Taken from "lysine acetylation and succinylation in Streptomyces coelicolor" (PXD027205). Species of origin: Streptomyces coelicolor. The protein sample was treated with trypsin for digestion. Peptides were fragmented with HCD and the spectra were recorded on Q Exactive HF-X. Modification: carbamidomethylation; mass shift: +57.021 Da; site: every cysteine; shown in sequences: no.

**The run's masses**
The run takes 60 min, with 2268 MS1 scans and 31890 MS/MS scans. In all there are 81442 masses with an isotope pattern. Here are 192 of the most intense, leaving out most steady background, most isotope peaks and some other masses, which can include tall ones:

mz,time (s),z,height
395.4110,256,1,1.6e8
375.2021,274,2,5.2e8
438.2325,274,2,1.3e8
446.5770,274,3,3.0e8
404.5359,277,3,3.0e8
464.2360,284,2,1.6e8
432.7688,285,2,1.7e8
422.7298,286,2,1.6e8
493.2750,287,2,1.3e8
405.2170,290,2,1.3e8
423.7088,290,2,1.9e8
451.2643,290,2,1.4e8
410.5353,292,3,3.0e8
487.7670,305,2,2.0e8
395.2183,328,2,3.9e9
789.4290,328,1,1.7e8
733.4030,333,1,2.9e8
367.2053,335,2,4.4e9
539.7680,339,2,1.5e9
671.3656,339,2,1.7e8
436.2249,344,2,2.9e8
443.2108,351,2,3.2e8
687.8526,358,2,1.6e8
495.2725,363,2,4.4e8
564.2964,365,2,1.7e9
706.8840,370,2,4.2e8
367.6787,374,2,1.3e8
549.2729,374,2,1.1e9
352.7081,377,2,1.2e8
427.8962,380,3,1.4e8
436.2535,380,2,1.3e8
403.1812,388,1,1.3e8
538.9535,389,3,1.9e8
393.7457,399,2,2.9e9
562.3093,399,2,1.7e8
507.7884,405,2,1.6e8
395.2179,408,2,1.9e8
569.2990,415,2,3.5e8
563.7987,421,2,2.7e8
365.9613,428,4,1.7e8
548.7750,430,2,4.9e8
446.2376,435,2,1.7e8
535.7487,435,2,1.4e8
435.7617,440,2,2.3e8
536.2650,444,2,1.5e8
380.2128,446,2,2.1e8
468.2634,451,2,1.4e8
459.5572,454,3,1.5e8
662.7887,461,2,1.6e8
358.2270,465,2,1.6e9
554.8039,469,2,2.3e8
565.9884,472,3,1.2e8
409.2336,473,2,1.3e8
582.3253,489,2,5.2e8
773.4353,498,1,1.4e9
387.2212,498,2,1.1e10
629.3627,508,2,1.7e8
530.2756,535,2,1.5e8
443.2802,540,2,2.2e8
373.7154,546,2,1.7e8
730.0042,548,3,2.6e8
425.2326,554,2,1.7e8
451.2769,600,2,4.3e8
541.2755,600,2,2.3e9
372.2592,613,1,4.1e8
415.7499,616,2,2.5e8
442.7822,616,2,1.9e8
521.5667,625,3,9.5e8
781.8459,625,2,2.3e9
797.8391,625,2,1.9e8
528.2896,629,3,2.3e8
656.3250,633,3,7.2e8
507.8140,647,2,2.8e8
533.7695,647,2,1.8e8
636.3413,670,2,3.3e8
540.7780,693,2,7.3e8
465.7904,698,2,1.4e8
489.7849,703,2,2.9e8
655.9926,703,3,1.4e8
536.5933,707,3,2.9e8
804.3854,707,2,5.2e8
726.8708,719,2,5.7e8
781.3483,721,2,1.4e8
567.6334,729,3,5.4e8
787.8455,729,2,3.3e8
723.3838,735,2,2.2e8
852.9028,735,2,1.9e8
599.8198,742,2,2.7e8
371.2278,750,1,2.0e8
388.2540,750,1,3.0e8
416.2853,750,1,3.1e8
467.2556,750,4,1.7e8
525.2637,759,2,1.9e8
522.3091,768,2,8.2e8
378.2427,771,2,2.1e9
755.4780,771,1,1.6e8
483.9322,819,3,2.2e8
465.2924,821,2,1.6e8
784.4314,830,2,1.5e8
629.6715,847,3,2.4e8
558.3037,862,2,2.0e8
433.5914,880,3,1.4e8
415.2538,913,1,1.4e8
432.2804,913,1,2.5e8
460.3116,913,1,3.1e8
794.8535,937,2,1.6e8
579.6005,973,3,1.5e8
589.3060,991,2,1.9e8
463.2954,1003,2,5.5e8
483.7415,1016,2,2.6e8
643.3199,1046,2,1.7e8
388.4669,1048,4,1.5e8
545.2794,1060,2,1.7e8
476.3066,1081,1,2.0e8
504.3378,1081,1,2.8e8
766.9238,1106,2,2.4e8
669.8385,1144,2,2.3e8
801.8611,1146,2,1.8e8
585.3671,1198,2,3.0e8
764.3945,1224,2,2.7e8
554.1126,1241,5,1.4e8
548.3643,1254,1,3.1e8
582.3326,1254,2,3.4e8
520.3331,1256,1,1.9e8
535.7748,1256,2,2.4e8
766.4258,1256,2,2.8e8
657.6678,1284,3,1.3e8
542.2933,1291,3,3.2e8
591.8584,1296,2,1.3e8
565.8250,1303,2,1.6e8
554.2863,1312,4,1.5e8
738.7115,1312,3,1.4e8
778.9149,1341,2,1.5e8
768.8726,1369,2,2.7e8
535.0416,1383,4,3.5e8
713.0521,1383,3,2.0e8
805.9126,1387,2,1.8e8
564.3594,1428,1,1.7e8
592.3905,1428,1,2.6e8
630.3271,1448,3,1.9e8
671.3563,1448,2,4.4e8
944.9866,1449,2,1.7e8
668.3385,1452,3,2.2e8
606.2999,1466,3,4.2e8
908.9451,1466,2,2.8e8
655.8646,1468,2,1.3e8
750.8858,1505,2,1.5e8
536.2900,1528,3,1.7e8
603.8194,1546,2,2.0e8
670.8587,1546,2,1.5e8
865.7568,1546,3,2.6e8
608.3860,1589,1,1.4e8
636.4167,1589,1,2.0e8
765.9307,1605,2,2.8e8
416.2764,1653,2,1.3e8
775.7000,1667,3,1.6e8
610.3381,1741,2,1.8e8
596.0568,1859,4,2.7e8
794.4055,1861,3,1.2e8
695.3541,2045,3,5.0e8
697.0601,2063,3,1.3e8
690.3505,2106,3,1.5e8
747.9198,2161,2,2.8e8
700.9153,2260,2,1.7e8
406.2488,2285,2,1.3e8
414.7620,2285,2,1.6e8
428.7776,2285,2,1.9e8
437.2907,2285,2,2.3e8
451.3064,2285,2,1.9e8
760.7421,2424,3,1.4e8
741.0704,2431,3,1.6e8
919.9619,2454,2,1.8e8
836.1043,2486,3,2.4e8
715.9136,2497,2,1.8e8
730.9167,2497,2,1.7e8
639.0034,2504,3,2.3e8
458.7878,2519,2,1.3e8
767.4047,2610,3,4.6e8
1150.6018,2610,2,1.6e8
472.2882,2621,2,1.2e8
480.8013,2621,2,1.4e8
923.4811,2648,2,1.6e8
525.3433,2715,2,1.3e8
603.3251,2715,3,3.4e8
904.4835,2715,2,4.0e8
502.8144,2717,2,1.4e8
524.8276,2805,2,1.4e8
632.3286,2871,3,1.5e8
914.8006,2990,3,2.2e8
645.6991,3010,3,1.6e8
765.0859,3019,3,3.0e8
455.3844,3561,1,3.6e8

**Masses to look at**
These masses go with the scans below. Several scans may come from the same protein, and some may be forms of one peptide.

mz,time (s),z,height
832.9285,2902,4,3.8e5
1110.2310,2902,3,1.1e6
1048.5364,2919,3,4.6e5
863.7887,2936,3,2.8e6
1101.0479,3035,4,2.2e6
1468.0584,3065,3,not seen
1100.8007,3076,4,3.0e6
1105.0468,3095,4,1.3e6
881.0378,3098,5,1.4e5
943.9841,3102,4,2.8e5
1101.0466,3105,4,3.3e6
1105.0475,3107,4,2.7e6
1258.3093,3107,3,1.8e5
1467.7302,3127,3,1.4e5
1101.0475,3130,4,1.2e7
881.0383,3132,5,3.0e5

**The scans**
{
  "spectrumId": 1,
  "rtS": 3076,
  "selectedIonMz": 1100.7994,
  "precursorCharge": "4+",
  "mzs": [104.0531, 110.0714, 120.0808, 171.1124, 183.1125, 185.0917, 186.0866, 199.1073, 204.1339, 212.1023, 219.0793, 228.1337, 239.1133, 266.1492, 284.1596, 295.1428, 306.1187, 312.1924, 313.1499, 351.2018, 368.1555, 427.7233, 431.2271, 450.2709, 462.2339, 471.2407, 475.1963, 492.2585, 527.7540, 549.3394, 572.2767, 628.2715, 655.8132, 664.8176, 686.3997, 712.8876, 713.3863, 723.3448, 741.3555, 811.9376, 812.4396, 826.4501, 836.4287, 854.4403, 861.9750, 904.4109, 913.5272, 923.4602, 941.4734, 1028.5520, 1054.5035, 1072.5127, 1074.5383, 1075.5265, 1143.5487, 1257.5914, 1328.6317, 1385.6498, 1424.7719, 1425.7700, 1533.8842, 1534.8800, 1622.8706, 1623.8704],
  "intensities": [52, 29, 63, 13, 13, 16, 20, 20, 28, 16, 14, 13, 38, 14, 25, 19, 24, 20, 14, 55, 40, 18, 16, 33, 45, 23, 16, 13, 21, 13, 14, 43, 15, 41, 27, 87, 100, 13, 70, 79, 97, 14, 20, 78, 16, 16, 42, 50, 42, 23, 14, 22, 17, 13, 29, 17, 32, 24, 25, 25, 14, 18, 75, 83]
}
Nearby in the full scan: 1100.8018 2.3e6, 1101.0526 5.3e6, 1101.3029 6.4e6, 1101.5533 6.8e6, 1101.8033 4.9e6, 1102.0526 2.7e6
First choice: HTEPYLLSMANAGPNTNGSQFFVTTVPTPWLDGK(+42.01)HVVFGK
Probability: 0.99
From: Peptidyl-prolyl cis-trans isomerase (cypH, Q93J09)
Peak labels: y2 = 204.1339 | y3 = 351.2018 | y4 = 450.2709 | y5 = 549.3394 | y6 = 686.3997 | y8 = 913.5272 | y9 = 1028.5520 | y12 = 1424.7719 | y12²⁺ = 712.8876 | y14 = 1622.8706 | y14²⁺ = 811.9376 | b2 = 239.1133 | b3 = 368.1555 | b5 = 628.2715 | b6 = 741.3555 | b7 = 854.4403 | b7²⁺ = 427.7233 | b8 = 941.4734 | b8²⁺ = 471.2407 | b9 = 1072.5127 | b10 = 1143.5487 | b10²⁺ = 572.2767 | b11 = 1257.5914 | b12 = 1328.6317 | b12²⁺ = 664.8176 | b13 = 1385.6498 | b6-H2O = 723.3448 | b7-H2O = 836.4287 | b8-H2O = 923.4602 | b8-H2O²⁺ = 462.2339 | b9-H2O = 1054.5035 | b9-H2O²⁺ = 527.7540 | b12-H2O²⁺ = 655.8132 | a7 = 826.4501 | int(PT-CO) = 171.1124 | int(AN) = 186.0866 | int(PT) = 199.1073 | int(PN) = 212.1023 | int(SM) = 219.0793 | int(GK(+42.01)) = 228.1337 | int(FF) = 295.1428 | int(PNT) = 313.1499 | imm. M = 104.0531 | imm. H = 110.0714 | imm. F = 120.0808 | y12²⁺ 13C = 713.3863 | y14²⁺ 13C = 812.4396 | y12 13C = 1425.7700 | y14 13C = 1623.8704

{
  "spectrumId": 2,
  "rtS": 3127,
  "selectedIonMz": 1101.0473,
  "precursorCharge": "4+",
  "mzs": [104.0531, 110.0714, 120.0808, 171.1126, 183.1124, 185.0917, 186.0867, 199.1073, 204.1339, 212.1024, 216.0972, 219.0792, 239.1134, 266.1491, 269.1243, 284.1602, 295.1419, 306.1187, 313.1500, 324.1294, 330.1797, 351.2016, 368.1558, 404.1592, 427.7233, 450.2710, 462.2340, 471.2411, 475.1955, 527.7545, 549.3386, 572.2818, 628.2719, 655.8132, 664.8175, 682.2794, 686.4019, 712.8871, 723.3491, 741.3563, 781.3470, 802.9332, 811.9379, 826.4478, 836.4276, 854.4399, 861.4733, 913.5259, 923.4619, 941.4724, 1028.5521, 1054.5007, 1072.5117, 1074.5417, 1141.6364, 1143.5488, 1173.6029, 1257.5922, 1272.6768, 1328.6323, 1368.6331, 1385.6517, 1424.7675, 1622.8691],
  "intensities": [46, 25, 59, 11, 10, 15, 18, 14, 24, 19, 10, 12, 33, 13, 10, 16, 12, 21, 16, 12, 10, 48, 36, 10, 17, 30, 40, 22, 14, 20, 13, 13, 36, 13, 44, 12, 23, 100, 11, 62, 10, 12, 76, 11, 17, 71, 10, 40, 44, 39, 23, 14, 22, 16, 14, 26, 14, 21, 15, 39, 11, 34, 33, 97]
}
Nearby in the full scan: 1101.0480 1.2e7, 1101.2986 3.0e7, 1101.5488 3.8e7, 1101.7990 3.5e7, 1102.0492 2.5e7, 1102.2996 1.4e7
Against scan 1, this peptide measures about 0.99 Da heavier. Shared peaks include scan 1's y5, y6, y8, y9, y12, y12²⁺, y14 and y14²⁺.
First choice: HTEPYLLSMANAGPNTN(+0.98)GSQFFVTTVPTPWLDGK(+42.01)HVVFGK
Probability: 0.70
Not ruled out: HTEPYLLSMANAGPN(+0.98)TNGSQFFVTTVPTPWLDGK(+42.01)HVVFGK (confidence 0.15)
From: Peptidyl-prolyl cis-trans isomerase (cypH, Q93J09)
Peak labels under the best match: y2 = 204.1339 | y3 = 351.2016 | y4 = 450.2710 | y5 = 549.3386 | y6 = 686.4019 | y8 = 913.5259 | y9 = 1028.5521 | y10 = 1141.6364 | y12 = 1424.7675 | y12²⁺ = 712.8871 | y14 = 1622.8691 | y14²⁺ = 811.9379 | y15²⁺ = 861.4733 | b2 = 239.1134 | b3 = 368.1558 | b5 = 628.2719 | b6 = 741.3563 | b7 = 854.4399 | b7²⁺ = 427.7233 | b8 = 941.4724 | b8²⁺ = 471.2411 | b9 = 1072.5117 | b10 = 1143.5488 | b10²⁺ = 572.2818 | b11 = 1257.5922 | b12 = 1328.6323 | b12²⁺ = 664.8175 | b13 = 1385.6517 | y14-H2O²⁺ = 802.9332 | b6-H2O = 723.3491 | b7-H2O = 836.4276 | b8-H2O = 923.4619 | b8-H2O²⁺ = 462.2340 | b9-H2O = 1054.5007 | b9-H2O²⁺ = 527.7545 | b12-H2O²⁺ = 655.8132 | b13-NH3 = 1368.6331 | a7 = 826.4478 | int(PT-CO) = 171.1126 | int(AN) = 186.0867 | int(PT) = 199.1073 | int(PN) = 212.1024 | int(NT) = 216.0972 | int(SM) = 219.0792 | int(GPN) = 269.1243 | int(FF) = 295.1419 | int(PNT) = 313.1500 | int(SMAN) = 404.1592 | imm. M = 104.0531 | imm. H = 110.0714 | imm. F = 120.0808

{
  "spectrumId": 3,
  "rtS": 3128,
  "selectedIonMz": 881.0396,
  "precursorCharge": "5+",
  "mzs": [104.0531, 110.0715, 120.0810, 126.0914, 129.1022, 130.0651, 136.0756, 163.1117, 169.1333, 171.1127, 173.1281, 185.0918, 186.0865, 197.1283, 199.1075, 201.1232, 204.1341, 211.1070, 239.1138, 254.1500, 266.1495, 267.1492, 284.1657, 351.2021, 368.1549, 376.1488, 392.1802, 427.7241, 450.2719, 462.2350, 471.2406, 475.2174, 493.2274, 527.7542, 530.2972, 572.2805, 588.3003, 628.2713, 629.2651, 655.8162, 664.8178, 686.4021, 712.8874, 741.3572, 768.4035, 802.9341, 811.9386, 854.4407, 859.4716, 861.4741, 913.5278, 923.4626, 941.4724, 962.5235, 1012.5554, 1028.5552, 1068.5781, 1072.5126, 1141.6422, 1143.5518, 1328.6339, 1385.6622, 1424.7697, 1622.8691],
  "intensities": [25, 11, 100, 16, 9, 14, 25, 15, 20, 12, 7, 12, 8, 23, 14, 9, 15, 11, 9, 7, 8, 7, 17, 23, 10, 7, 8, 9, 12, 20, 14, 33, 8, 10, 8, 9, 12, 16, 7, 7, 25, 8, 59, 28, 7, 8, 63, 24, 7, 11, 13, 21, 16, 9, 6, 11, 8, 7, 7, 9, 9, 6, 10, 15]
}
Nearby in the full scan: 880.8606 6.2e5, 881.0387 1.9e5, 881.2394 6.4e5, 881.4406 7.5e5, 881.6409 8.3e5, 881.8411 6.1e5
Relative to scan 1, this peptide measures about 0.99 Da heavier. Shared peaks include scan 1's y4, y6, y8, y9, y12, y12²⁺, y14 and y14²⁺.
First choice: HTEPYLLSMANAGPNTN(+0.98)GSQFFVTTVPTPWLDGK(+42.01)HVVFGK
Probability: 0.70
Not ruled out: HTEPYLLSMANAGPN(+0.98)TNGSQFFVTTVPTPWLDGK(+42.01)HVVFGK (confidence 0.15)
From: Peptidyl-prolyl cis-trans isomerase (cypH, Q93J09)
Peak labels under the best match: y2 = 204.1341 | y3 = 351.2021 | y4 = 450.2719 | y6 = 686.4021 | y8 = 913.5278 | y9 = 1028.5552 | y10 = 1141.6422 | y12 = 1424.7697 | y12²⁺ = 712.8874 | y14 = 1622.8691 | y14²⁺ = 811.9386 | y15²⁺ = 861.4741 | y17²⁺ = 962.5235 | b2 = 239.1138 | b3 = 368.1549 | b5 = 628.2713 | b6 = 741.3572 | b7 = 854.4407 | b7²⁺ = 427.7241 | b8 = 941.4724 | b8²⁺ = 471.2406 | b9 = 1072.5126 | b10 = 1143.5518 | b10²⁺ = 572.2805 | b12 = 1328.6339 | b12²⁺ = 664.8178 | b13 = 1385.6622 | y1-H2O = 129.1022 | y14-H2O²⁺ = 802.9341 | b8-H2O = 923.4626 | b8-H2O²⁺ = 462.2350 | b9-H2O²⁺ = 527.7542 | b12-H2O²⁺ = 655.8162 | int(VP-CO) = 169.1333 | int(PT-CO) = 171.1127 | int(LS-CO) = 173.1281 | int(AN) = 186.0865 | int(VP) = 197.1283 | int(PT) = 199.1075 | int(LS) = 201.1232 | imm. M = 104.0531 | imm. H = 110.0715 | imm. F = 120.0810 | imm. K(ac)-NH3 = 126.0914 | imm. Y = 136.0756

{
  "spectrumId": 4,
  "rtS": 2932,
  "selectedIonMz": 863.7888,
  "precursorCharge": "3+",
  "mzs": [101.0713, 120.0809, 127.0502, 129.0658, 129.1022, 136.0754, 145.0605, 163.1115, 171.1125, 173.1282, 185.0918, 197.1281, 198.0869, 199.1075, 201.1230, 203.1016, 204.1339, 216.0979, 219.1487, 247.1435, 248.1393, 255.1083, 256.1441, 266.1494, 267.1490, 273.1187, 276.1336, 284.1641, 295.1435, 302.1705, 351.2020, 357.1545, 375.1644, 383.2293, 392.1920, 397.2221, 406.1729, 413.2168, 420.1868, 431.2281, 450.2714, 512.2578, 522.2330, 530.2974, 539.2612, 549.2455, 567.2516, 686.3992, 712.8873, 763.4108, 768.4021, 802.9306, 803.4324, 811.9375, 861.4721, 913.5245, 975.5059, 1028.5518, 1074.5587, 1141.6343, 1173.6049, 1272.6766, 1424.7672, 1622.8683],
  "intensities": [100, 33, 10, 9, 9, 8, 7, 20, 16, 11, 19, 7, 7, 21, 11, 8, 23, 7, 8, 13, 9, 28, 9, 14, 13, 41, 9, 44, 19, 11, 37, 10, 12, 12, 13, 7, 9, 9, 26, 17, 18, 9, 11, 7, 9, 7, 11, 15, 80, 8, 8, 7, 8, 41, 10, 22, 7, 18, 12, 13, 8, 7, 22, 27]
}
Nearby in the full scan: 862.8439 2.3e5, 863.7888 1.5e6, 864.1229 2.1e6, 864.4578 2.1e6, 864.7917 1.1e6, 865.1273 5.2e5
Relative to scan 1, the neutral mass is about 1810.82 Da lighter. Recurring here: scan 1's y4, y6, y8, y9, y12, y12²⁺, y14 and y14²⁺.
First choice: GSQFFVTTVPTPWLDGK(+42.01)HVVFGK
Probability: 0.99
From: Peptidyl-prolyl cis-trans isomerase (cypH, Q93J09)
Peak labels: y2 = 204.1339 | y3 = 351.2020 | y4 = 450.2714 | y6 = 686.3992 | y8 = 913.5245 | y9 = 1028.5518 | y10 = 1141.6343 | y12 = 1424.7672 | y12²⁺ = 712.8873 | y13²⁺ = 763.4108 | y14 = 1622.8683 | y14²⁺ = 811.9375 | y15²⁺ = 861.4721 | b2 = 145.0605 | b3 = 273.1187 | b4 = 420.1868 | b5 = 567.2516 | y1-H2O = 129.1022 | y14-H2O²⁺ = 802.9306 | b2-H2O = 127.0502 | b3-H2O = 255.1083 | b5-H2O = 549.2455 | a4 = 392.1920 | a5 = 539.2612 | int(PT-CO) = 171.1125 | int(VT-CO) = 173.1282 | int(TT-H2O) = 185.0918 | int(VP) = 197.1281 | int(SQ-H2O) = 198.0869 | int(PT) = 199.1075 | int(VT) = 201.1230 | int(TT) = 203.1016 | int(SQ) = 216.0979 | int(FV-CO) = 219.1487 | int(FV) = 247.1435 | int(QF-CO) = 248.1393 | int(FF-CO) = 267.1490 | int(QF) = 276.1336 | int(FF) = 295.1435 | int(VTT) = 302.1705 | int(PWL) = 397.2221 | imm. Q = 101.0713 | imm. F = 120.0809 | y14-H2O²⁺ 13C = 803.4324

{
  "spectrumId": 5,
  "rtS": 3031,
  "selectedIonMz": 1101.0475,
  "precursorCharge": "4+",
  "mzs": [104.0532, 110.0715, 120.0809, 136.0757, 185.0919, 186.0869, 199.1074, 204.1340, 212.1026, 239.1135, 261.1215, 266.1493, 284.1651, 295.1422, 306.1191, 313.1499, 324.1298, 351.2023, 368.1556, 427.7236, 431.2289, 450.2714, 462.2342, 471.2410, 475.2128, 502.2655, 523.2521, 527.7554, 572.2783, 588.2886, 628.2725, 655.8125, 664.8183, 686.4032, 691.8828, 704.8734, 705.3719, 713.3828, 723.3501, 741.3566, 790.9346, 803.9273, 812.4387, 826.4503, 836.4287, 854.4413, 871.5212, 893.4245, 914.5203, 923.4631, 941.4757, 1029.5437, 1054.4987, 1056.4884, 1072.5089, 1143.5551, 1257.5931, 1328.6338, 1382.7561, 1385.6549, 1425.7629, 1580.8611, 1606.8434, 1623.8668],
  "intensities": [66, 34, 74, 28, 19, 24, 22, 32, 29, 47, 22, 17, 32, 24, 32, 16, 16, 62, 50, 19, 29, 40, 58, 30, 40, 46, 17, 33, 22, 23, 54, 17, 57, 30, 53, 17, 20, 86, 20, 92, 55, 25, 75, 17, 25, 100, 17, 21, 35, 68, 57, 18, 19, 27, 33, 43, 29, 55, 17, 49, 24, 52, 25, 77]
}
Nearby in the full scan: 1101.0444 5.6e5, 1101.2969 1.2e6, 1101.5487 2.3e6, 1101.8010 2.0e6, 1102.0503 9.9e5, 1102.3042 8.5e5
First choice: HTEPYLLSMANAGPNTNGSQFFVTTVPTPWLDGK(+43.01)HVVFGK
Probability: 0.40
From: Peptidyl-prolyl cis-trans isomerase (cypH, Q93J09), if the peptide is right
Peak labels: y2 = 204.1340 | y3 = 351.2023 | y4 = 450.2714 | y6 = 686.4032 | y8 = 914.5203 | y9 = 1029.5437 | y12 = 1425.7629 | y12²⁺ = 713.3828 | y14 = 1623.8668 | y14²⁺ = 812.4387 | b2 = 239.1135 | b3 = 368.1556 | b5 = 628.2725 | b6 = 741.3566 | b7 = 854.4413 | b7²⁺ = 427.7236 | b8 = 941.4757 | b8²⁺ = 471.2410 | b9 = 1072.5089 | b10 = 1143.5551 | b10²⁺ = 572.2783 | b11 = 1257.5931 | b12 = 1328.6338 | b12²⁺ = 664.8183 | b13 = 1385.6549 | y12-NH3²⁺ = 704.8734 | y14-NH3 = 1606.8434 | y14-NH3²⁺ = 803.9273 | b6-H2O = 723.3501 | b7-H2O = 836.4287 | b8-H2O = 923.4631 | b8-H2O²⁺ = 462.2342 | b9-H2O = 1054.4987 | b9-H2O²⁺ = 527.7554 | b12-H2O²⁺ = 655.8125 | a7 = 826.4503 | int(AN) = 186.0869 | int(PT) = 199.1074 | int(PN) = 212.1026 | int(PY) = 261.1215 | int(FF) = 295.1422 | int(PNT) = 313.1499 | imm. M = 104.0532 | imm. H = 110.0715 | imm. F = 120.0809 | imm. Y = 136.0757 | y12-NH3²⁺ 13C = 705.3719

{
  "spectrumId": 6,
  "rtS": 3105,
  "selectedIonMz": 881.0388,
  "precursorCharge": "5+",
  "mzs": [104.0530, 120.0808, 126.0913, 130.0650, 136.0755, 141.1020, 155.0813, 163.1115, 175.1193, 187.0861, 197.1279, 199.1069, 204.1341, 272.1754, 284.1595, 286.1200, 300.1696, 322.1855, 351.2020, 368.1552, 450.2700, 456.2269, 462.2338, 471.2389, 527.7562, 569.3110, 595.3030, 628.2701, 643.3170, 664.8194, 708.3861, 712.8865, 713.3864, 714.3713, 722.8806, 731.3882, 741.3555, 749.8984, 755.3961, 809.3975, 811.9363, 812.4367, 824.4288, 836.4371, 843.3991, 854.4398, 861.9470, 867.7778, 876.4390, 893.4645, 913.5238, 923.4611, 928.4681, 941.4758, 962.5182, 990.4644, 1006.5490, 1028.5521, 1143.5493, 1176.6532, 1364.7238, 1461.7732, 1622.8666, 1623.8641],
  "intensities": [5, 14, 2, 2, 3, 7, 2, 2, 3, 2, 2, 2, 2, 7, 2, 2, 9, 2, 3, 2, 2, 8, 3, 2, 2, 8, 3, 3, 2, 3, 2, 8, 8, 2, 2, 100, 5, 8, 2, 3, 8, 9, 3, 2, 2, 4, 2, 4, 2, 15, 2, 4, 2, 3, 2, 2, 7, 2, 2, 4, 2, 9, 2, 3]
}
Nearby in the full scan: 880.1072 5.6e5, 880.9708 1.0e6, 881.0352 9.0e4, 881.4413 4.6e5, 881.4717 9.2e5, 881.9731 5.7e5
Compared with scan 1, this peptide measures about 0.99 Da heavier. The peaks in common include scan 1's y2, y3, y4, y8, y9, y12²⁺, y14 and y14²⁺.
First choice: HTEPYLLSMANAGPNTN(+0.98)GSQFFVTTVPTPWLDGK(+42.01)HVVFGK
Probability: 0.70
Not ruled out: HTEPYLLSMANAGPN(+0.98)TNGSQFFVTTVPTPWLDGK(+42.01)HVVFGK (confidence 0.15)
From: Peptidyl-prolyl cis-trans isomerase (cypH, Q93J09)
Peak labels under the best match: y2 = 204.1341 | y3 = 351.2020 | y4 = 450.2700 | y8 = 913.5238 | y9 = 1028.5521 | y12²⁺ = 712.8865 | y14 = 1622.8666 | y14²⁺ = 811.9363 | y17²⁺ = 962.5182 | b3 = 368.1552 | b5 = 628.2701 | b6 = 741.3555 | b7 = 854.4398 | b8 = 941.4758 | b8²⁺ = 471.2389 | b10 = 1143.5493 | b12²⁺ = 664.8194 | b8-H2O = 923.4611 | b8-H2O²⁺ = 462.2338 | b9-H2O²⁺ = 527.7562 | imm. M = 104.0530 | imm. F = 120.0808 | imm. K(ac)-NH3 = 126.0913 | imm. Y = 136.0755 | y12²⁺ 13C = 713.3864 | y14²⁺ 13C = 812.4367 | y14 13C = 1623.8641

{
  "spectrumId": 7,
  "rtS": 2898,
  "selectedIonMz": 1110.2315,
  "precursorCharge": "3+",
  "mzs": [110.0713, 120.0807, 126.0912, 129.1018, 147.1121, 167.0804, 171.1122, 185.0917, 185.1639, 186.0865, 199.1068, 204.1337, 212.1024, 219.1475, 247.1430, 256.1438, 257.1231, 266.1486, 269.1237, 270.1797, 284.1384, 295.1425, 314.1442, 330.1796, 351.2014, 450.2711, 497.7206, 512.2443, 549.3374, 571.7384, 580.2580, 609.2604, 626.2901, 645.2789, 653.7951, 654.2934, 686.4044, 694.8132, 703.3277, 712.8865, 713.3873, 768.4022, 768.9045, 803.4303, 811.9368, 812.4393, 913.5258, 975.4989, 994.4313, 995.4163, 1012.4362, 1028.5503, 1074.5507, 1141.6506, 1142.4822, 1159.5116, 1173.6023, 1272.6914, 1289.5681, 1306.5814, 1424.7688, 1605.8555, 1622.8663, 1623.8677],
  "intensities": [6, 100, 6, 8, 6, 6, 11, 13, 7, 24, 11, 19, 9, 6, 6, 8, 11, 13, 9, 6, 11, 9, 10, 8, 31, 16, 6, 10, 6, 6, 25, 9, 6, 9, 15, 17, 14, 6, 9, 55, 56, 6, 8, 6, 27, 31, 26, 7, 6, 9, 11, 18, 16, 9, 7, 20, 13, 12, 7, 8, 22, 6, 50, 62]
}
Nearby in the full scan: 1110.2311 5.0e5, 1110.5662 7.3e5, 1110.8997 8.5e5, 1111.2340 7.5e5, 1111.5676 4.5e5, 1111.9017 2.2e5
Compared with scan 4, this peptide measures about 739.33 Da heavier. Shared peaks include that scan's y4, y6, y8, y9, y12, y12²⁺, y14 and y14²⁺. Shifted by that mass: scan 4's b3 to 1012.4362 (b11 here), b4 to 1159.5116 (b12 here), b5 to 1306.5814 (b13 here).
First choice: ANAGPNTNGSQFFVTTVPTPWLDGK(+42.01)HVVFGK
Probability: 0.99
From: Peptidyl-prolyl cis-trans isomerase (cypH, Q93J09)
Peak labels: y1 = 147.1121 | y2 = 204.1337 | y3 = 351.2014 | y4 = 450.2711 | y5 = 549.3374 | y6 = 686.4044 | y8 = 913.5258 | y9 = 1028.5503 | y12 = 1424.7688 | y12²⁺ = 712.8865 | y14 = 1622.8663 | y14²⁺ = 811.9368 | b2 = 186.0865 | b3 = 257.1231 | b4 = 314.1442 | b7 = 626.2901 | b11 = 1012.4362 | b12 = 1159.5116 | b13 = 1306.5814 | y1-H2O = 129.1018 | y14-NH3 = 1605.8555 | y14-NH3²⁺ = 803.4303 | b7-NH3 = 609.2604 | b11-H2O = 994.4313 | b11-NH3 = 995.4163 | b12-NH3 = 1142.4822 | b13-NH3 = 1289.5681 | int(PT-CO) = 171.1122 | int(PT) = 199.1068 | int(PN) = 212.1024 | int(FV-CO) = 219.1475 | int(FV) = 247.1430 | int(PW-CO) = 256.1438 | int(GPN) = 269.1237 | int(PW) = 284.1384 | int(FF) = 295.1425 | imm. H = 110.0713 | imm. F = 120.0807 | imm. K(ac)-NH3 = 126.0912 | y12²⁺ 13C = 713.3873 | y14²⁺ 13C = 812.4393 | y14 13C = 1623.8677

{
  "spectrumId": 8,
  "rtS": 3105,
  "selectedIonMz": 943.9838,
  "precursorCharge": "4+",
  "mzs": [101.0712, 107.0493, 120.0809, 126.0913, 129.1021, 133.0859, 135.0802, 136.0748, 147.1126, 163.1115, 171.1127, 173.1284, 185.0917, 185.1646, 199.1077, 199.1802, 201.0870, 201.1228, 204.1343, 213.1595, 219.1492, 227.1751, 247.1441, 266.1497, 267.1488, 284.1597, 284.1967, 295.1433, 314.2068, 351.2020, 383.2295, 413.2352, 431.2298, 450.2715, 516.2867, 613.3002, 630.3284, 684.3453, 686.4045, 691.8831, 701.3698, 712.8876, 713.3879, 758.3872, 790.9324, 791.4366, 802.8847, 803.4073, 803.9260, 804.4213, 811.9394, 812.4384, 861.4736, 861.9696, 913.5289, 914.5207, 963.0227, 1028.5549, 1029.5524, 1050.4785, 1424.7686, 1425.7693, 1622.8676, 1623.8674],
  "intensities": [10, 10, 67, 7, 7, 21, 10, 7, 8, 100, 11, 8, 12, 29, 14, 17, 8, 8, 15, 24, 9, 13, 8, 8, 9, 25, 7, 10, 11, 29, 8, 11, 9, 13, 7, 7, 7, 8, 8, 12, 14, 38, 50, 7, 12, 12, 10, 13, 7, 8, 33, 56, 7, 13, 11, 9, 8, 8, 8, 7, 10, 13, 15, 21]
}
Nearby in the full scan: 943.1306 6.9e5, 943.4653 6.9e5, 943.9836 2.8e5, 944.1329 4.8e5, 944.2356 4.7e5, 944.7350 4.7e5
Relative to scan 7, the neutral mass is about 444.23 Da heavier. Recurring here: that scan's y4, y6, y8, y9, y12, y12²⁺, y14 and y14²⁺. Moved by the same mass: scan 7's b2 to 630.3284 (b6 here), b3 to 701.3698 (b7 here), b4 to 758.3872 (b8 here).
First choice: LLSMANAGPNTNGSQFFVTTVPTPWLDGK(+42.01)HVVFGK
Probability: 0.90
From: Peptidyl-prolyl cis-trans isomerase (cypH, Q93J09)
Peak labels: y1 = 147.1126 | y2 = 204.1343 | y3 = 351.2020 | y4 = 450.2715 | y6 = 686.4045 | y8 = 913.5289 | y9 = 1028.5549 | y12 = 1424.7686 | y12²⁺ = 712.8876 | y14 = 1622.8676 | y14²⁺ = 811.9394 | y15²⁺ = 861.4736 | b2 = 227.1751 | b3 = 314.2068 | b5 = 516.2867 | b6 = 630.3284 | b7 = 701.3698 | b8 = 758.3872 | y1-H2O = 129.1021 | b6-NH3 = 613.3002 | b7-NH3 = 684.3453 | a2 = 199.1802 | imm. Q = 101.0712 | imm. F = 120.0809 | imm. K(ac)-NH3 = 126.0913 | y12²⁺ 13C = 713.3879 | y14²⁺ 13C = 812.4384 | y15²⁺ 13C = 861.9696 | y9 13C = 1029.5524 | y12 13C = 1425.7693 | y14 13C = 1623.8674

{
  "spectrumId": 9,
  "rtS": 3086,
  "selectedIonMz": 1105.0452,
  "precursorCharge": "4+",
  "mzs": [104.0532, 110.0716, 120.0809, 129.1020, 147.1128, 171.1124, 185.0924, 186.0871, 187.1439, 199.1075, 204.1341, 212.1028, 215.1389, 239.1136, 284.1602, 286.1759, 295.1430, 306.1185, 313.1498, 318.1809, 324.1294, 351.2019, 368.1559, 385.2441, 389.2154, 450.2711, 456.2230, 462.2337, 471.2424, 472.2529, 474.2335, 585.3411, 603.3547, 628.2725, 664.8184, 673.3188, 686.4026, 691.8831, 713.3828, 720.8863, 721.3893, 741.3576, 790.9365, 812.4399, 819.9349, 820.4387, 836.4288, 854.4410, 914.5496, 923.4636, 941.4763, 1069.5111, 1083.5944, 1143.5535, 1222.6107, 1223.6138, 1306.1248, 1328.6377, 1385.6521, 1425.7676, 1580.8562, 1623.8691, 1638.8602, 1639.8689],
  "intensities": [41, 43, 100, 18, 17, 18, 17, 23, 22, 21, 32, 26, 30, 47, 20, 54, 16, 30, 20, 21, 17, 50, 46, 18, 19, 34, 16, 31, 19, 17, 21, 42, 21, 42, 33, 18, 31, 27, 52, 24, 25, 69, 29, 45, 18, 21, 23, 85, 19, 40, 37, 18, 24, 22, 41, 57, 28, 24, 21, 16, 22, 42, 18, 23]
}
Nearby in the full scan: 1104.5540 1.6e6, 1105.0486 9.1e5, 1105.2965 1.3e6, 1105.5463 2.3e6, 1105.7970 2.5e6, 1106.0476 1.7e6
First choice: HTEPYLLSMANAGP(+15.99)NTNGSQFFVTTVPTPWLDGK(+43.01)HVVFGK
Probability: 0.35
From: Peptidyl-prolyl cis-trans isomerase (cypH, Q93J09), if the peptide is right
Peak labels: y1 = 147.1128 | y2 = 204.1341 | y3 = 351.2019 | y4 = 450.2711 | y6 = 686.4026 | y12 = 1425.7676 | y12²⁺ = 713.3828 | y14 = 1623.8691 | y14²⁺ = 812.4399 | b2 = 239.1136 | b3 = 368.1559 | b5 = 628.2725 | b6 = 741.3576 | b7 = 854.4410 | b8 = 941.4763 | b8²⁺ = 471.2424 | b10 = 1143.5535 | b12 = 1328.6377 | b12²⁺ = 664.8184 | b13 = 1385.6521 | y1-H2O = 129.1020 | b7-H2O = 836.4288 | b8-H2O = 923.4636 | b8-H2O²⁺ = 462.2337 | int(PT-CO) = 171.1124 | int(AN) = 186.0871 | int(PT) = 199.1075 | int(FF) = 295.1430 | imm. M = 104.0532 | imm. H = 110.0716 | imm. F = 120.0809

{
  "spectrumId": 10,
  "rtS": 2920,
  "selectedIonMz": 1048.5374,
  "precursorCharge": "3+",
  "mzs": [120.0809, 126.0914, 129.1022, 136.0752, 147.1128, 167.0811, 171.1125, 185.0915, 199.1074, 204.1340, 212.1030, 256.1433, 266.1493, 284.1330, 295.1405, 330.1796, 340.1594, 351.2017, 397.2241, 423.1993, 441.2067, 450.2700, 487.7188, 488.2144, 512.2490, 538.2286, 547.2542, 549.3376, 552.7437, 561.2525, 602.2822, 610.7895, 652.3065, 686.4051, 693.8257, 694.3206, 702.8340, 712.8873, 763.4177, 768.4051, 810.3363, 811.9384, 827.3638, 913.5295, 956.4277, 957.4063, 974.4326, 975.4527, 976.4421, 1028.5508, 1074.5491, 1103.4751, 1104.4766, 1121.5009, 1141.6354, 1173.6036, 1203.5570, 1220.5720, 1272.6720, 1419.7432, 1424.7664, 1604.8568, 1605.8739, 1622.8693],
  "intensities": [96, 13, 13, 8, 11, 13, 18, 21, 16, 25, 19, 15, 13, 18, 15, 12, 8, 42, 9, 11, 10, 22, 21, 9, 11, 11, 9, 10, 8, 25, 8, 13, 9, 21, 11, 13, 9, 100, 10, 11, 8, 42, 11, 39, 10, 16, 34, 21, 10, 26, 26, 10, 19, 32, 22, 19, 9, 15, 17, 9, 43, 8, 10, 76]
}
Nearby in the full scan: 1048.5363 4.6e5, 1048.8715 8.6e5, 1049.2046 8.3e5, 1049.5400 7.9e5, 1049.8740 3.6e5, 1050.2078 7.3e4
Relative to scan 7, the neutral mass is about 185.08 Da lighter. Shared peaks include scan 7's y4, y5, y8, y9, y12, y12²⁺, y14 and y14²⁺. Moved by the same mass: scan 7's b7 to 441.2067 (b5 here), b11 to 827.3638 (b9 here), b12 to 974.4326 (b10 here), b13 to 1121.5009 (b11 here).
First choice: AGPNTNGSQFFVTTVPTPWLDGK(+42.01)HVVFGK
Probability: 0.99
From: Peptidyl-prolyl cis-trans isomerase (cypH, Q93J09)
Peak labels: y1 = 147.1128 | y2 = 204.1340 | y3 = 351.2017 | y4 = 450.2700 | y5 = 549.3376 | y8 = 913.5295 | y9 = 1028.5508 | y10 = 1141.6354 | y12 = 1424.7664 | y12²⁺ = 712.8873 | y13²⁺ = 763.4177 | y14 = 1622.8693 | y14²⁺ = 811.9384 | b4 = 340.1594 | b5 = 441.2067 | b9 = 827.3638 | b10 = 974.4326 | b11 = 1121.5009 | b12 = 1220.5720 | y1-H2O = 129.1022 | y14-H2O = 1604.8568 | b5-H2O = 423.1993 | b6-NH3 = 538.2286 | b9-NH3 = 810.3363 | b10-H2O = 956.4277 | b10-NH3 = 957.4063 | b11-NH3 = 1104.4766 | int(PT-CO) = 171.1125 | int(PT) = 199.1074 | int(PN) = 212.1030 | int(PWL) = 397.2241 | int(PWLD) = 512.2490 | imm. F = 120.0809 | imm. K(ac)-NH3 = 126.0914 | y14-H2O 13C = 1605.8739

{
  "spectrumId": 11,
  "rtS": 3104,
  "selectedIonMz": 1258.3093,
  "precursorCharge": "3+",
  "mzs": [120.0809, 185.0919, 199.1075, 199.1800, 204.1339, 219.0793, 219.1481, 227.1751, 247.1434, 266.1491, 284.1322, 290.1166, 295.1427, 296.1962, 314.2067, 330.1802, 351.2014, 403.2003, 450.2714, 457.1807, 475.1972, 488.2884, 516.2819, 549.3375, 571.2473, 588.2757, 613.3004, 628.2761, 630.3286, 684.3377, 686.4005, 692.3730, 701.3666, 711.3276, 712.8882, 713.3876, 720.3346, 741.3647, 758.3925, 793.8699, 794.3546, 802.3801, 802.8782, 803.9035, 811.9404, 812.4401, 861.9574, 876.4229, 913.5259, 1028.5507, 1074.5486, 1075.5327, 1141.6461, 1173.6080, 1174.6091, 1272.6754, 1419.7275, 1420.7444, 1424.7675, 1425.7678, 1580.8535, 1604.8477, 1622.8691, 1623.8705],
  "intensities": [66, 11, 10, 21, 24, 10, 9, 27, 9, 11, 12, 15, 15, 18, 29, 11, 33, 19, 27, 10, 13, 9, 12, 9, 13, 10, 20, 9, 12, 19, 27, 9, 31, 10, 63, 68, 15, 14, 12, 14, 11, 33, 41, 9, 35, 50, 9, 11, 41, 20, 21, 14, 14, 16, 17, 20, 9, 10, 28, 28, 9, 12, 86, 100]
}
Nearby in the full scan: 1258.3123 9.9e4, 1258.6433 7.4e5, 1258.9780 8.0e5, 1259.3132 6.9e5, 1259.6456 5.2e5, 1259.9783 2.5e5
The same neutral mass as scan 8, at another charge and at about the same time. The peaks in common include that scan's y4, y6, y8, y9, y12, y12²⁺, y14 and y14²⁺.
First choice: LLSMANAGPNTNGSQFFVTTVPTPWLDGK(+42.01)HVVFGK
Probability: 0.90
From: Peptidyl-prolyl cis-trans isomerase (cypH, Q93J09)
Peak labels: y2 = 204.1339 | y3 = 351.2014 | y4 = 450.2714 | y5 = 549.3375 | y6 = 686.4005 | y8 = 913.5259 | y9 = 1028.5507 | y10 = 1141.6461 | y12 = 1424.7675 | y12²⁺ = 712.8882 | y14 = 1622.8691 | y14²⁺ = 811.9404 | b2 = 227.1751 | b3 = 314.2067 | b5 = 516.2819 | b6 = 630.3286 | b7 = 701.3666 | b8 = 758.3925 | y14-H2O = 1604.8477 | b3-H2O = 296.1962 | b6-NH3 = 613.3004 | b7-NH3 = 684.3377 | b8-NH3 = 741.3647 | a2 = 199.1800 | a5 = 488.2884 | int(PT) = 199.1075 | int(SM) = 219.0793 | int(FV-CO) = 219.1481 | int(FV) = 247.1434 | int(SMA) = 290.1166 | int(FF) = 295.1427 | int(LSMA) = 403.2003 | int(PNTNGS) = 571.2473 | imm. F = 120.0809 | y12²⁺ 13C = 713.3876 | y14²⁺ 13C = 812.4401 | y12 13C = 1425.7678 | y14 13C = 1623.8705

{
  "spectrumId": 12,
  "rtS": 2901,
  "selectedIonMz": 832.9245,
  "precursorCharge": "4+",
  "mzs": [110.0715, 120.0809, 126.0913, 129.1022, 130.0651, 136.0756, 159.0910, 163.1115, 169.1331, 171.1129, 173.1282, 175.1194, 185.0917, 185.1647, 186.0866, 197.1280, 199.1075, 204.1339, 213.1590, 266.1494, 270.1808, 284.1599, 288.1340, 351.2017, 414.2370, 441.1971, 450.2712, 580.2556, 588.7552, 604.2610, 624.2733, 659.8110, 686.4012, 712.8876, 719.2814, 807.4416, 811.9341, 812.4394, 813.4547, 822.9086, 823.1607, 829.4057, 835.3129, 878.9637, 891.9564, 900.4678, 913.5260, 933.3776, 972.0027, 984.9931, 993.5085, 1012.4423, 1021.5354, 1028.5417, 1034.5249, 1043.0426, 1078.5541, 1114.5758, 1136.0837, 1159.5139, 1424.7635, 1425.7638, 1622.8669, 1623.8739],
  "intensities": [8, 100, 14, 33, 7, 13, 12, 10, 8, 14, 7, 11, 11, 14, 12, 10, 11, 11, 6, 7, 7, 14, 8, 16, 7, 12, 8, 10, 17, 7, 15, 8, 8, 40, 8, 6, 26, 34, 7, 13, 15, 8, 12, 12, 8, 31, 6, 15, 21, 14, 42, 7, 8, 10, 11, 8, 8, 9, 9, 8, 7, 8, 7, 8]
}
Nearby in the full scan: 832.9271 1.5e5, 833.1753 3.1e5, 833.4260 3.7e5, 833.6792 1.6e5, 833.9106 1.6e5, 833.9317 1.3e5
Same neutral mass as scan 7, at another charge and at about the same time. Shared peaks include scan 7's y4, y6, y8, y9, y12, y12²⁺, y14 and y14²⁺.
First choice: ANAGPNTNGSQFFVTTVPTPWLDGK(+42.01)HVVFGK
Probability: 0.90
From: Peptidyl-prolyl cis-trans isomerase (cypH, Q93J09)
Peak labels: y2 = 204.1339 | y3 = 351.2017 | y4 = 450.2712 | y6 = 686.4012 | y8 = 913.5260 | y9 = 1028.5417 | y12 = 1424.7635 | y12²⁺ = 712.8876 | y14 = 1622.8669 | y14²⁺ = 811.9341 | b2 = 186.0866 | b11 = 1012.4423 | b12 = 1159.5139 | b28³⁺ = 993.5085 | y1-H2O = 129.1022 | imm. H = 110.0715 | imm. F = 120.0809 | imm. K(ac)-NH3 = 126.0913 | imm. W = 159.0910 | y14²⁺ 13C = 812.4394 | y12 13C = 1425.7638 | y14 13C = 1623.8739

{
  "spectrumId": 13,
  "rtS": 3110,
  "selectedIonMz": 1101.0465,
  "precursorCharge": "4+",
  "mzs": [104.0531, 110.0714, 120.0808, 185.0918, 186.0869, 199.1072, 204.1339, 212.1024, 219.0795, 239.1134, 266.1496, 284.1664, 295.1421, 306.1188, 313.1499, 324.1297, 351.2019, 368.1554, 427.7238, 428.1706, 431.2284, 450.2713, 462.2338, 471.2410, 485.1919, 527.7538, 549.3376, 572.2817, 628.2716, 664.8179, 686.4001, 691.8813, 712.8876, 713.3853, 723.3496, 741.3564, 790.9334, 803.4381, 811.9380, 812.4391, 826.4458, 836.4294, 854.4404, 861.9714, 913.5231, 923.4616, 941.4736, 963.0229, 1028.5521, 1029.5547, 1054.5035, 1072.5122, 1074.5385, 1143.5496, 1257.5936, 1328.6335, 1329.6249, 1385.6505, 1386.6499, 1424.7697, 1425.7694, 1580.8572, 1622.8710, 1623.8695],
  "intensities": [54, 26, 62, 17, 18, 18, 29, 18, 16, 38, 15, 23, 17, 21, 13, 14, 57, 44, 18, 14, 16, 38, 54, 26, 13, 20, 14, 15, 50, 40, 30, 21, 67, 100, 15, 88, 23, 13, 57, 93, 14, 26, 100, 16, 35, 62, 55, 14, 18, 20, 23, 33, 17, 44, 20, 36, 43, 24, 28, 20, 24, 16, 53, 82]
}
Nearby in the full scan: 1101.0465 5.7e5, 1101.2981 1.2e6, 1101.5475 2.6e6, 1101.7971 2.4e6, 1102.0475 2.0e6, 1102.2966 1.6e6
Against scan 1, the neutral mass is about 0.99 Da heavier. The peaks in common include scan 1's b12, b12²⁺, b13, y2, y3, y4, y5 and y6. Moved by the same mass, divided by the ion's charge: scan 1's y9 to 1029.5547, y12 to 1425.7694, y12²⁺ to 713.3853, y14 to 1623.8695, y14²⁺ to 812.4391.
First choice: HTEPYLLSMANAGPNTNGSQFFVTTVPTPWLDGK(+43.01)HVVFGK
Probability: 0.90
From: Peptidyl-prolyl cis-trans isomerase (cypH, Q93J09)
Peak labels: y2 = 204.1339 | y3 = 351.2019 | y4 = 450.2713 | y5 = 549.3376 | y6 = 686.4001 | y9 = 1029.5547 | y12 = 1425.7694 | y12²⁺ = 713.3853 | y14 = 1623.8695 | y14²⁺ = 812.4391 | y15²⁺ = 861.9714 | y17²⁺ = 963.0229 | b2 = 239.1134 | b3 = 368.1554 | b5 = 628.2716 | b6 = 741.3564 | b7 = 854.4404 | b7²⁺ = 427.7238 | b8 = 941.4736 | b8²⁺ = 471.2410 | b9 = 1072.5122 | b10 = 1143.5496 | b10²⁺ = 572.2817 | b11 = 1257.5936 | b12 = 1328.6335 | b12²⁺ = 664.8179 | b13 = 1385.6505 | y14-H2O²⁺ = 803.4381 | b6-H2O = 723.3496 | b7-H2O = 836.4294 | b8-H2O = 923.4616 | b8-H2O²⁺ = 462.2338 | b9-H2O = 1054.5035 | b9-H2O²⁺ = 527.7538 | a7 = 826.4458 | int(AN) = 186.0869 | int(PT) = 199.1072 | int(PN) = 212.1024 | int(SM) = 219.0795 | int(FF) = 295.1421 | int(PNT) = 313.1499 | imm. M = 104.0531 | imm. H = 110.0714 | imm. F = 120.0808 | b13 13C = 1386.6499

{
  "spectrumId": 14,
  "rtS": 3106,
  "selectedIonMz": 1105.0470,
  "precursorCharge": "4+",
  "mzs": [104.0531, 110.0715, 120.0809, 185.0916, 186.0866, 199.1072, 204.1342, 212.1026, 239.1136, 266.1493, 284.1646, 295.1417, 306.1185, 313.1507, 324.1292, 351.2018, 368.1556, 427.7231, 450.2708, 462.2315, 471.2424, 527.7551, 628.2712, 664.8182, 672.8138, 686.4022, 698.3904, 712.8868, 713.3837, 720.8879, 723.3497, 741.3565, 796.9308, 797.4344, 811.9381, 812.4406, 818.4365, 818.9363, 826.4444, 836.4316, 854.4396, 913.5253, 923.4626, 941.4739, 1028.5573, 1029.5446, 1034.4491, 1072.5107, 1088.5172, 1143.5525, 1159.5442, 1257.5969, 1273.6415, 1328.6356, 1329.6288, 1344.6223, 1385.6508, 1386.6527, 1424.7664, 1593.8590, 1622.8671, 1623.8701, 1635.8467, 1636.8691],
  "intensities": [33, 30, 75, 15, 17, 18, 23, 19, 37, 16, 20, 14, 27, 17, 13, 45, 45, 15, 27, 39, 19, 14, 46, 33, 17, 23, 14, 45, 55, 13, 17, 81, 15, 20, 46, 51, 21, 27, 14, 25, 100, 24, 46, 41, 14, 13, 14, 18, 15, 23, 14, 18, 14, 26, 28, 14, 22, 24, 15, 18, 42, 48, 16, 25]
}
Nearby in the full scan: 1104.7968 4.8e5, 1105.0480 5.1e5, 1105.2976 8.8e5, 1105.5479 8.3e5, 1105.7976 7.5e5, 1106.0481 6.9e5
Relative to scan 1, this peptide measures about 16.99 Da heavier. Recurring here: that scan's y4, y6, y8, y9, y12, y12²⁺, y14 and y14²⁺.
First choice: HTEPYLLSM(+15.99)ANAGPNTN(+0.98)GSQFFVTTVPTPWLDGK(+42.01)HVVFGK
Probability: 0.65
Not ruled out: HTEPYLLSM(+15.99)ANAGPN(+0.98)TNGSQFFVTTVPTPWLDGK(+42.01)HVVFGK (confidence 0.15)
From: Peptidyl-prolyl cis-trans isomerase (cypH, Q93J09), if the peptide is right
Peak labels under the best match: y2 = 204.1342 | y3 = 351.2018 | y4 = 450.2708 | y6 = 686.4022 | y8 = 913.5253 | y9 = 1028.5573 | y12 = 1424.7664 | y12²⁺ = 712.8868 | y14 = 1622.8671 | y14²⁺ = 811.9381 | b2 = 239.1136 | b3 = 368.1556 | b5 = 628.2712 | b6 = 741.3565 | b7 = 854.4396 | b7²⁺ = 427.7231 | b8 = 941.4739 | b8²⁺ = 471.2424 | b10 = 1159.5442 | b12 = 1344.6223 | b12²⁺ = 672.8138 | b6-H2O = 723.3497 | b7-H2O = 836.4316 | b8-H2O = 923.4626 | b8-H2O²⁺ = 462.2315 | a7 = 826.4444 | int(AN) = 186.0866 | int(PT) = 199.1072 | int(PN) = 212.1026 | int(FF) = 295.1417 | int(PNT) = 313.1507 | imm. M = 104.0531 | imm. H = 110.0715 | imm. F = 120.0809 | y12²⁺ 13C = 713.3837 | y14²⁺ 13C = 812.4406 | y14 13C = 1623.8701

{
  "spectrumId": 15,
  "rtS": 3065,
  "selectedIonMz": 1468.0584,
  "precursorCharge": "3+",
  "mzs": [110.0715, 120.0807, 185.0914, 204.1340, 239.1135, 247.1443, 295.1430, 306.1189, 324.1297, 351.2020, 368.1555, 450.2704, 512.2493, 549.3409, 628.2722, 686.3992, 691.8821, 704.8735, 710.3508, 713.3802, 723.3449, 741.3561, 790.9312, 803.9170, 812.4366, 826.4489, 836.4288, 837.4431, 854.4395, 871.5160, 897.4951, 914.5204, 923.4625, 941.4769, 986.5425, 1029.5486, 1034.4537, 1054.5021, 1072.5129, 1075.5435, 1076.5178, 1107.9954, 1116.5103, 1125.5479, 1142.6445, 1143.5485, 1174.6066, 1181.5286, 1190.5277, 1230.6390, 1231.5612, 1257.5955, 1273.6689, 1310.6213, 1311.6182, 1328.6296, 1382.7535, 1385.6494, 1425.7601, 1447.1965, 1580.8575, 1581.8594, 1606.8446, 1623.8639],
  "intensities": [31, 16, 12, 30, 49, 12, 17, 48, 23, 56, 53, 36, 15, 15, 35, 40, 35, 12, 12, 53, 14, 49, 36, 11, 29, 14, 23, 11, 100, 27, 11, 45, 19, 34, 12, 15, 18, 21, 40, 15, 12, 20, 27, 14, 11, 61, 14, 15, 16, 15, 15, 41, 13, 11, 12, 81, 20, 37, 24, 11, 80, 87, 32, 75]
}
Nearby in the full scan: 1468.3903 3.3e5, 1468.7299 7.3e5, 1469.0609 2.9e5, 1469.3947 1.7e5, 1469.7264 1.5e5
First choice: HTEPYLLSMANAGPNTN(+0.98)GSQFFVTTVPTPWLDGK(+42.01)HVVFGK picked at isotope +1
Probability: 0.75
Not ruled out: HTEPYLLSMANAGPN(+0.98)TNGSQFFVTTVPTPWLDGK(+42.01)HVVFGK picked at isotope +1 (confidence 0.10)
From: Peptidyl-prolyl cis-trans isomerase (cypH, Q93J09)
Peak labels under the best match: y2 = 204.1340 | y3 = 351.2020 | y4 = 450.2704 | y5 = 549.3409 | y6 = 686.3992 | b2 = 239.1135 | b3 = 368.1555 | b5 = 628.2722 | b6 = 741.3561 | b7 = 854.4395 | b8 = 941.4769 | b9 = 1072.5129 | b10 = 1143.5485 | b11 = 1257.5955 | b12 = 1328.6296 | b13 = 1385.6494 | b21²⁺ = 1116.5103 | b6-H2O = 723.3449 | b7-H2O = 836.4288 | b8-H2O = 923.4625 | b9-H2O = 1054.5021 | b10-H2O = 1125.5479 | b12-H2O = 1310.6213 | b20-NH3²⁺ = 1034.4537 | b21-NH3²⁺ = 1107.9954 | b22-NH3²⁺ = 1181.5286 | a7 = 826.4489 | int(FV) = 247.1443 | int(FF) = 295.1430 | int(PWLD) = 512.2493 | int(PTPWLD) = 710.3508 | imm. H = 110.0715 | imm. F = 120.0807 | b12-H2O 13C = 1311.6182

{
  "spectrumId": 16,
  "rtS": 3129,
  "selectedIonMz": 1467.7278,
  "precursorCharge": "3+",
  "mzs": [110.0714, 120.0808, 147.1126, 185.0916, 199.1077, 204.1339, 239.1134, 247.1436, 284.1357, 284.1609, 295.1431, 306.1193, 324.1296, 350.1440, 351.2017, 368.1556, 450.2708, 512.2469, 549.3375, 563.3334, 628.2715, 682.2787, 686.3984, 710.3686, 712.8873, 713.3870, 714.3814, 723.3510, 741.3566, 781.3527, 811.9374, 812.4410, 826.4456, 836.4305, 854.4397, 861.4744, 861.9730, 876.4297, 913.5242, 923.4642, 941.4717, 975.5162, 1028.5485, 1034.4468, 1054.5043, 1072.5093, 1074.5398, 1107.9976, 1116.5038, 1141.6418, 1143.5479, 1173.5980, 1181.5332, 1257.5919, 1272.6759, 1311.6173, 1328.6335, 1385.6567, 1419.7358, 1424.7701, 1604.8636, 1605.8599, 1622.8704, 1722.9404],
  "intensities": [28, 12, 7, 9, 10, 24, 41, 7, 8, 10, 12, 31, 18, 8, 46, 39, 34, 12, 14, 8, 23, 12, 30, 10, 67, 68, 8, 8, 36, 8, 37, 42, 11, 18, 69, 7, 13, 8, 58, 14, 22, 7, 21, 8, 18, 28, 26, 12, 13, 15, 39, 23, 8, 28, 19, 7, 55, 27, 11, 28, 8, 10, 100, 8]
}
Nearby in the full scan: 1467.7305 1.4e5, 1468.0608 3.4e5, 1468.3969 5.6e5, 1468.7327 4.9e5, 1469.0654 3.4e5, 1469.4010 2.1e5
Compared with scan 1, this peptide measures about 0.99 Da heavier. Recurring here: that scan's y5, y6, y8, y9, y12, y12²⁺, y14 and y14²⁺.
First choice: HTEPYLLSMANAGPNTN(+0.98)GSQFFVTTVPTPWLDGK(+42.01)HVVFGK
Probability: 0.75
Not ruled out: HTEPYLLSMANAGPN(+0.98)TNGSQFFVTTVPTPWLDGK(+42.01)HVVFGK (confidence 0.15)
From: Peptidyl-prolyl cis-trans isomerase (cypH, Q93J09)
Peak labels under the best match: y1 = 147.1126 | y2 = 204.1339 | y3 = 351.2017 | y4 = 450.2708 | y5 = 549.3375 | y6 = 686.3984 | y8 = 913.5242 | y9 = 1028.5485 | y10 = 1141.6418 | y12 = 1424.7701 | y12²⁺ = 712.8873 | y14 = 1622.8704 | y14²⁺ = 811.9374 | y15²⁺ = 861.4744 | b2 = 239.1134 | b3 = 368.1556 | b5 = 628.2715 | b6 = 741.3566 | b7 = 854.4397 | b8 = 941.4717 | b9 = 1072.5093 | b10 = 1143.5479 | b11 = 1257.5919 | b12 = 1328.6335 | b13 = 1385.6567 | b21²⁺ = 1116.5038 | y14-H2O = 1604.8636 | b3-H2O = 350.1440 | b6-H2O = 723.3510 | b7-H2O = 836.4305 | b8-H2O = 923.4642 | b9-H2O = 1054.5043 | b20-NH3²⁺ = 1034.4468 | b21-NH3²⁺ = 1107.9976 | b22-NH3²⁺ = 1181.5332 | a7 = 826.4456 | int(PT) = 199.1077 | int(FV) = 247.1436 | int(FF) = 295.1431 | int(PWLD) = 512.2469 | imm. H = 110.0714 | imm. F = 120.0808 | y12²⁺ 13C = 713.3870 | y14²⁺ 13C = 812.4410 | y15²⁺ 13C = 861.9730 | y14-H2O 13C = 1605.8599

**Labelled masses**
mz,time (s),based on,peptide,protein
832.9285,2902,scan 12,ANAGPNTNGSQFFVTTVPTPWLDGK(+42.01)HVVFGK,cypH
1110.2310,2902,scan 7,ANAGPNTNGSQFFVTTVPTPWLDGK(+42.01)HVVFGK,cypH
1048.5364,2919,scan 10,AGPNTNGSQFFVTTVPTPWLDGK(+42.01)HVVFGK,cypH
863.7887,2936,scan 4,GSQFFVTTVPTPWLDGK(+42.01)HVVFGK,cypH
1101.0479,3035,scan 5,HTEPYLLSMANAGPNTNGSQFFVTTVPTPWLDGK(+43.01)HVVFGK (only a guess),"cypH, if the peptide is right"
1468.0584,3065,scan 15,HTEPYLLSMANAGPNTN(+0.98)GSQFFVTTVPTPWLDGK(+42.01)HVVFGK picked at isotope +1 (uncertain),cypH
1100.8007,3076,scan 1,HTEPYLLSMANAGPNTNGSQFFVTTVPTPWLDGK(+42.01)HVVFGK,cypH
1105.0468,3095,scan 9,HTEPYLLSMANAGP(+15.99)NTNGSQFFVTTVPTPWLDGK(+43.01)HVVFGK (only a guess),"cypH, if the peptide is right"
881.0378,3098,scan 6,HTEPYLLSMANAGPNTN(+0.98)GSQFFVTTVPTPWLDGK(+42.01)HVVFGK (uncertain),cypH
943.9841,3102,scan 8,LLSMANAGPNTNGSQFFVTTVPTPWLDGK(+42.01)HVVFGK,cypH
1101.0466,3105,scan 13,HTEPYLLSMANAGPNTNGSQFFVTTVPTPWLDGK(+43.01)HVVFGK,cypH
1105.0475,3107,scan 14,HTEPYLLSM(+15.99)ANAGPNTN(+0.98)GSQFFVTTVPTPWLDGK(+42.01)HVVFGK (uncertain),"cypH, if the peptide is right"
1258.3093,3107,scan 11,LLSMANAGPNTNGSQFFVTTVPTPWLDGK(+42.01)HVVFGK,cypH
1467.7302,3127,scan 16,HTEPYLLSMANAGPNTN(+0.98)GSQFFVTTVPTPWLDGK(+42.01)HVVFGK (uncertain),cypH
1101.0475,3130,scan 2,HTEPYLLSMANAGPNTN(+0.98)GSQFFVTTVPTPWLDGK(+42.01)HVVFGK (uncertain),cypH
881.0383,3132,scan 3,HTEPYLLSMANAGPNTN(+0.98)GSQFFVTTVPTPWLDGK(+42.01)HVVFGK (uncertain),cypH

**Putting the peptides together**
- Scans 1, 2, 3, 4, 6, 7, 8, 10, 11, 12, 13, 15 and 16: 5 peptides of Peptidyl-prolyl cis-trans isomerase (cypH, Q93J09). These scans cover residues 92-131 of its 165 residues. Scans 5, 9 and 14 may belong here too.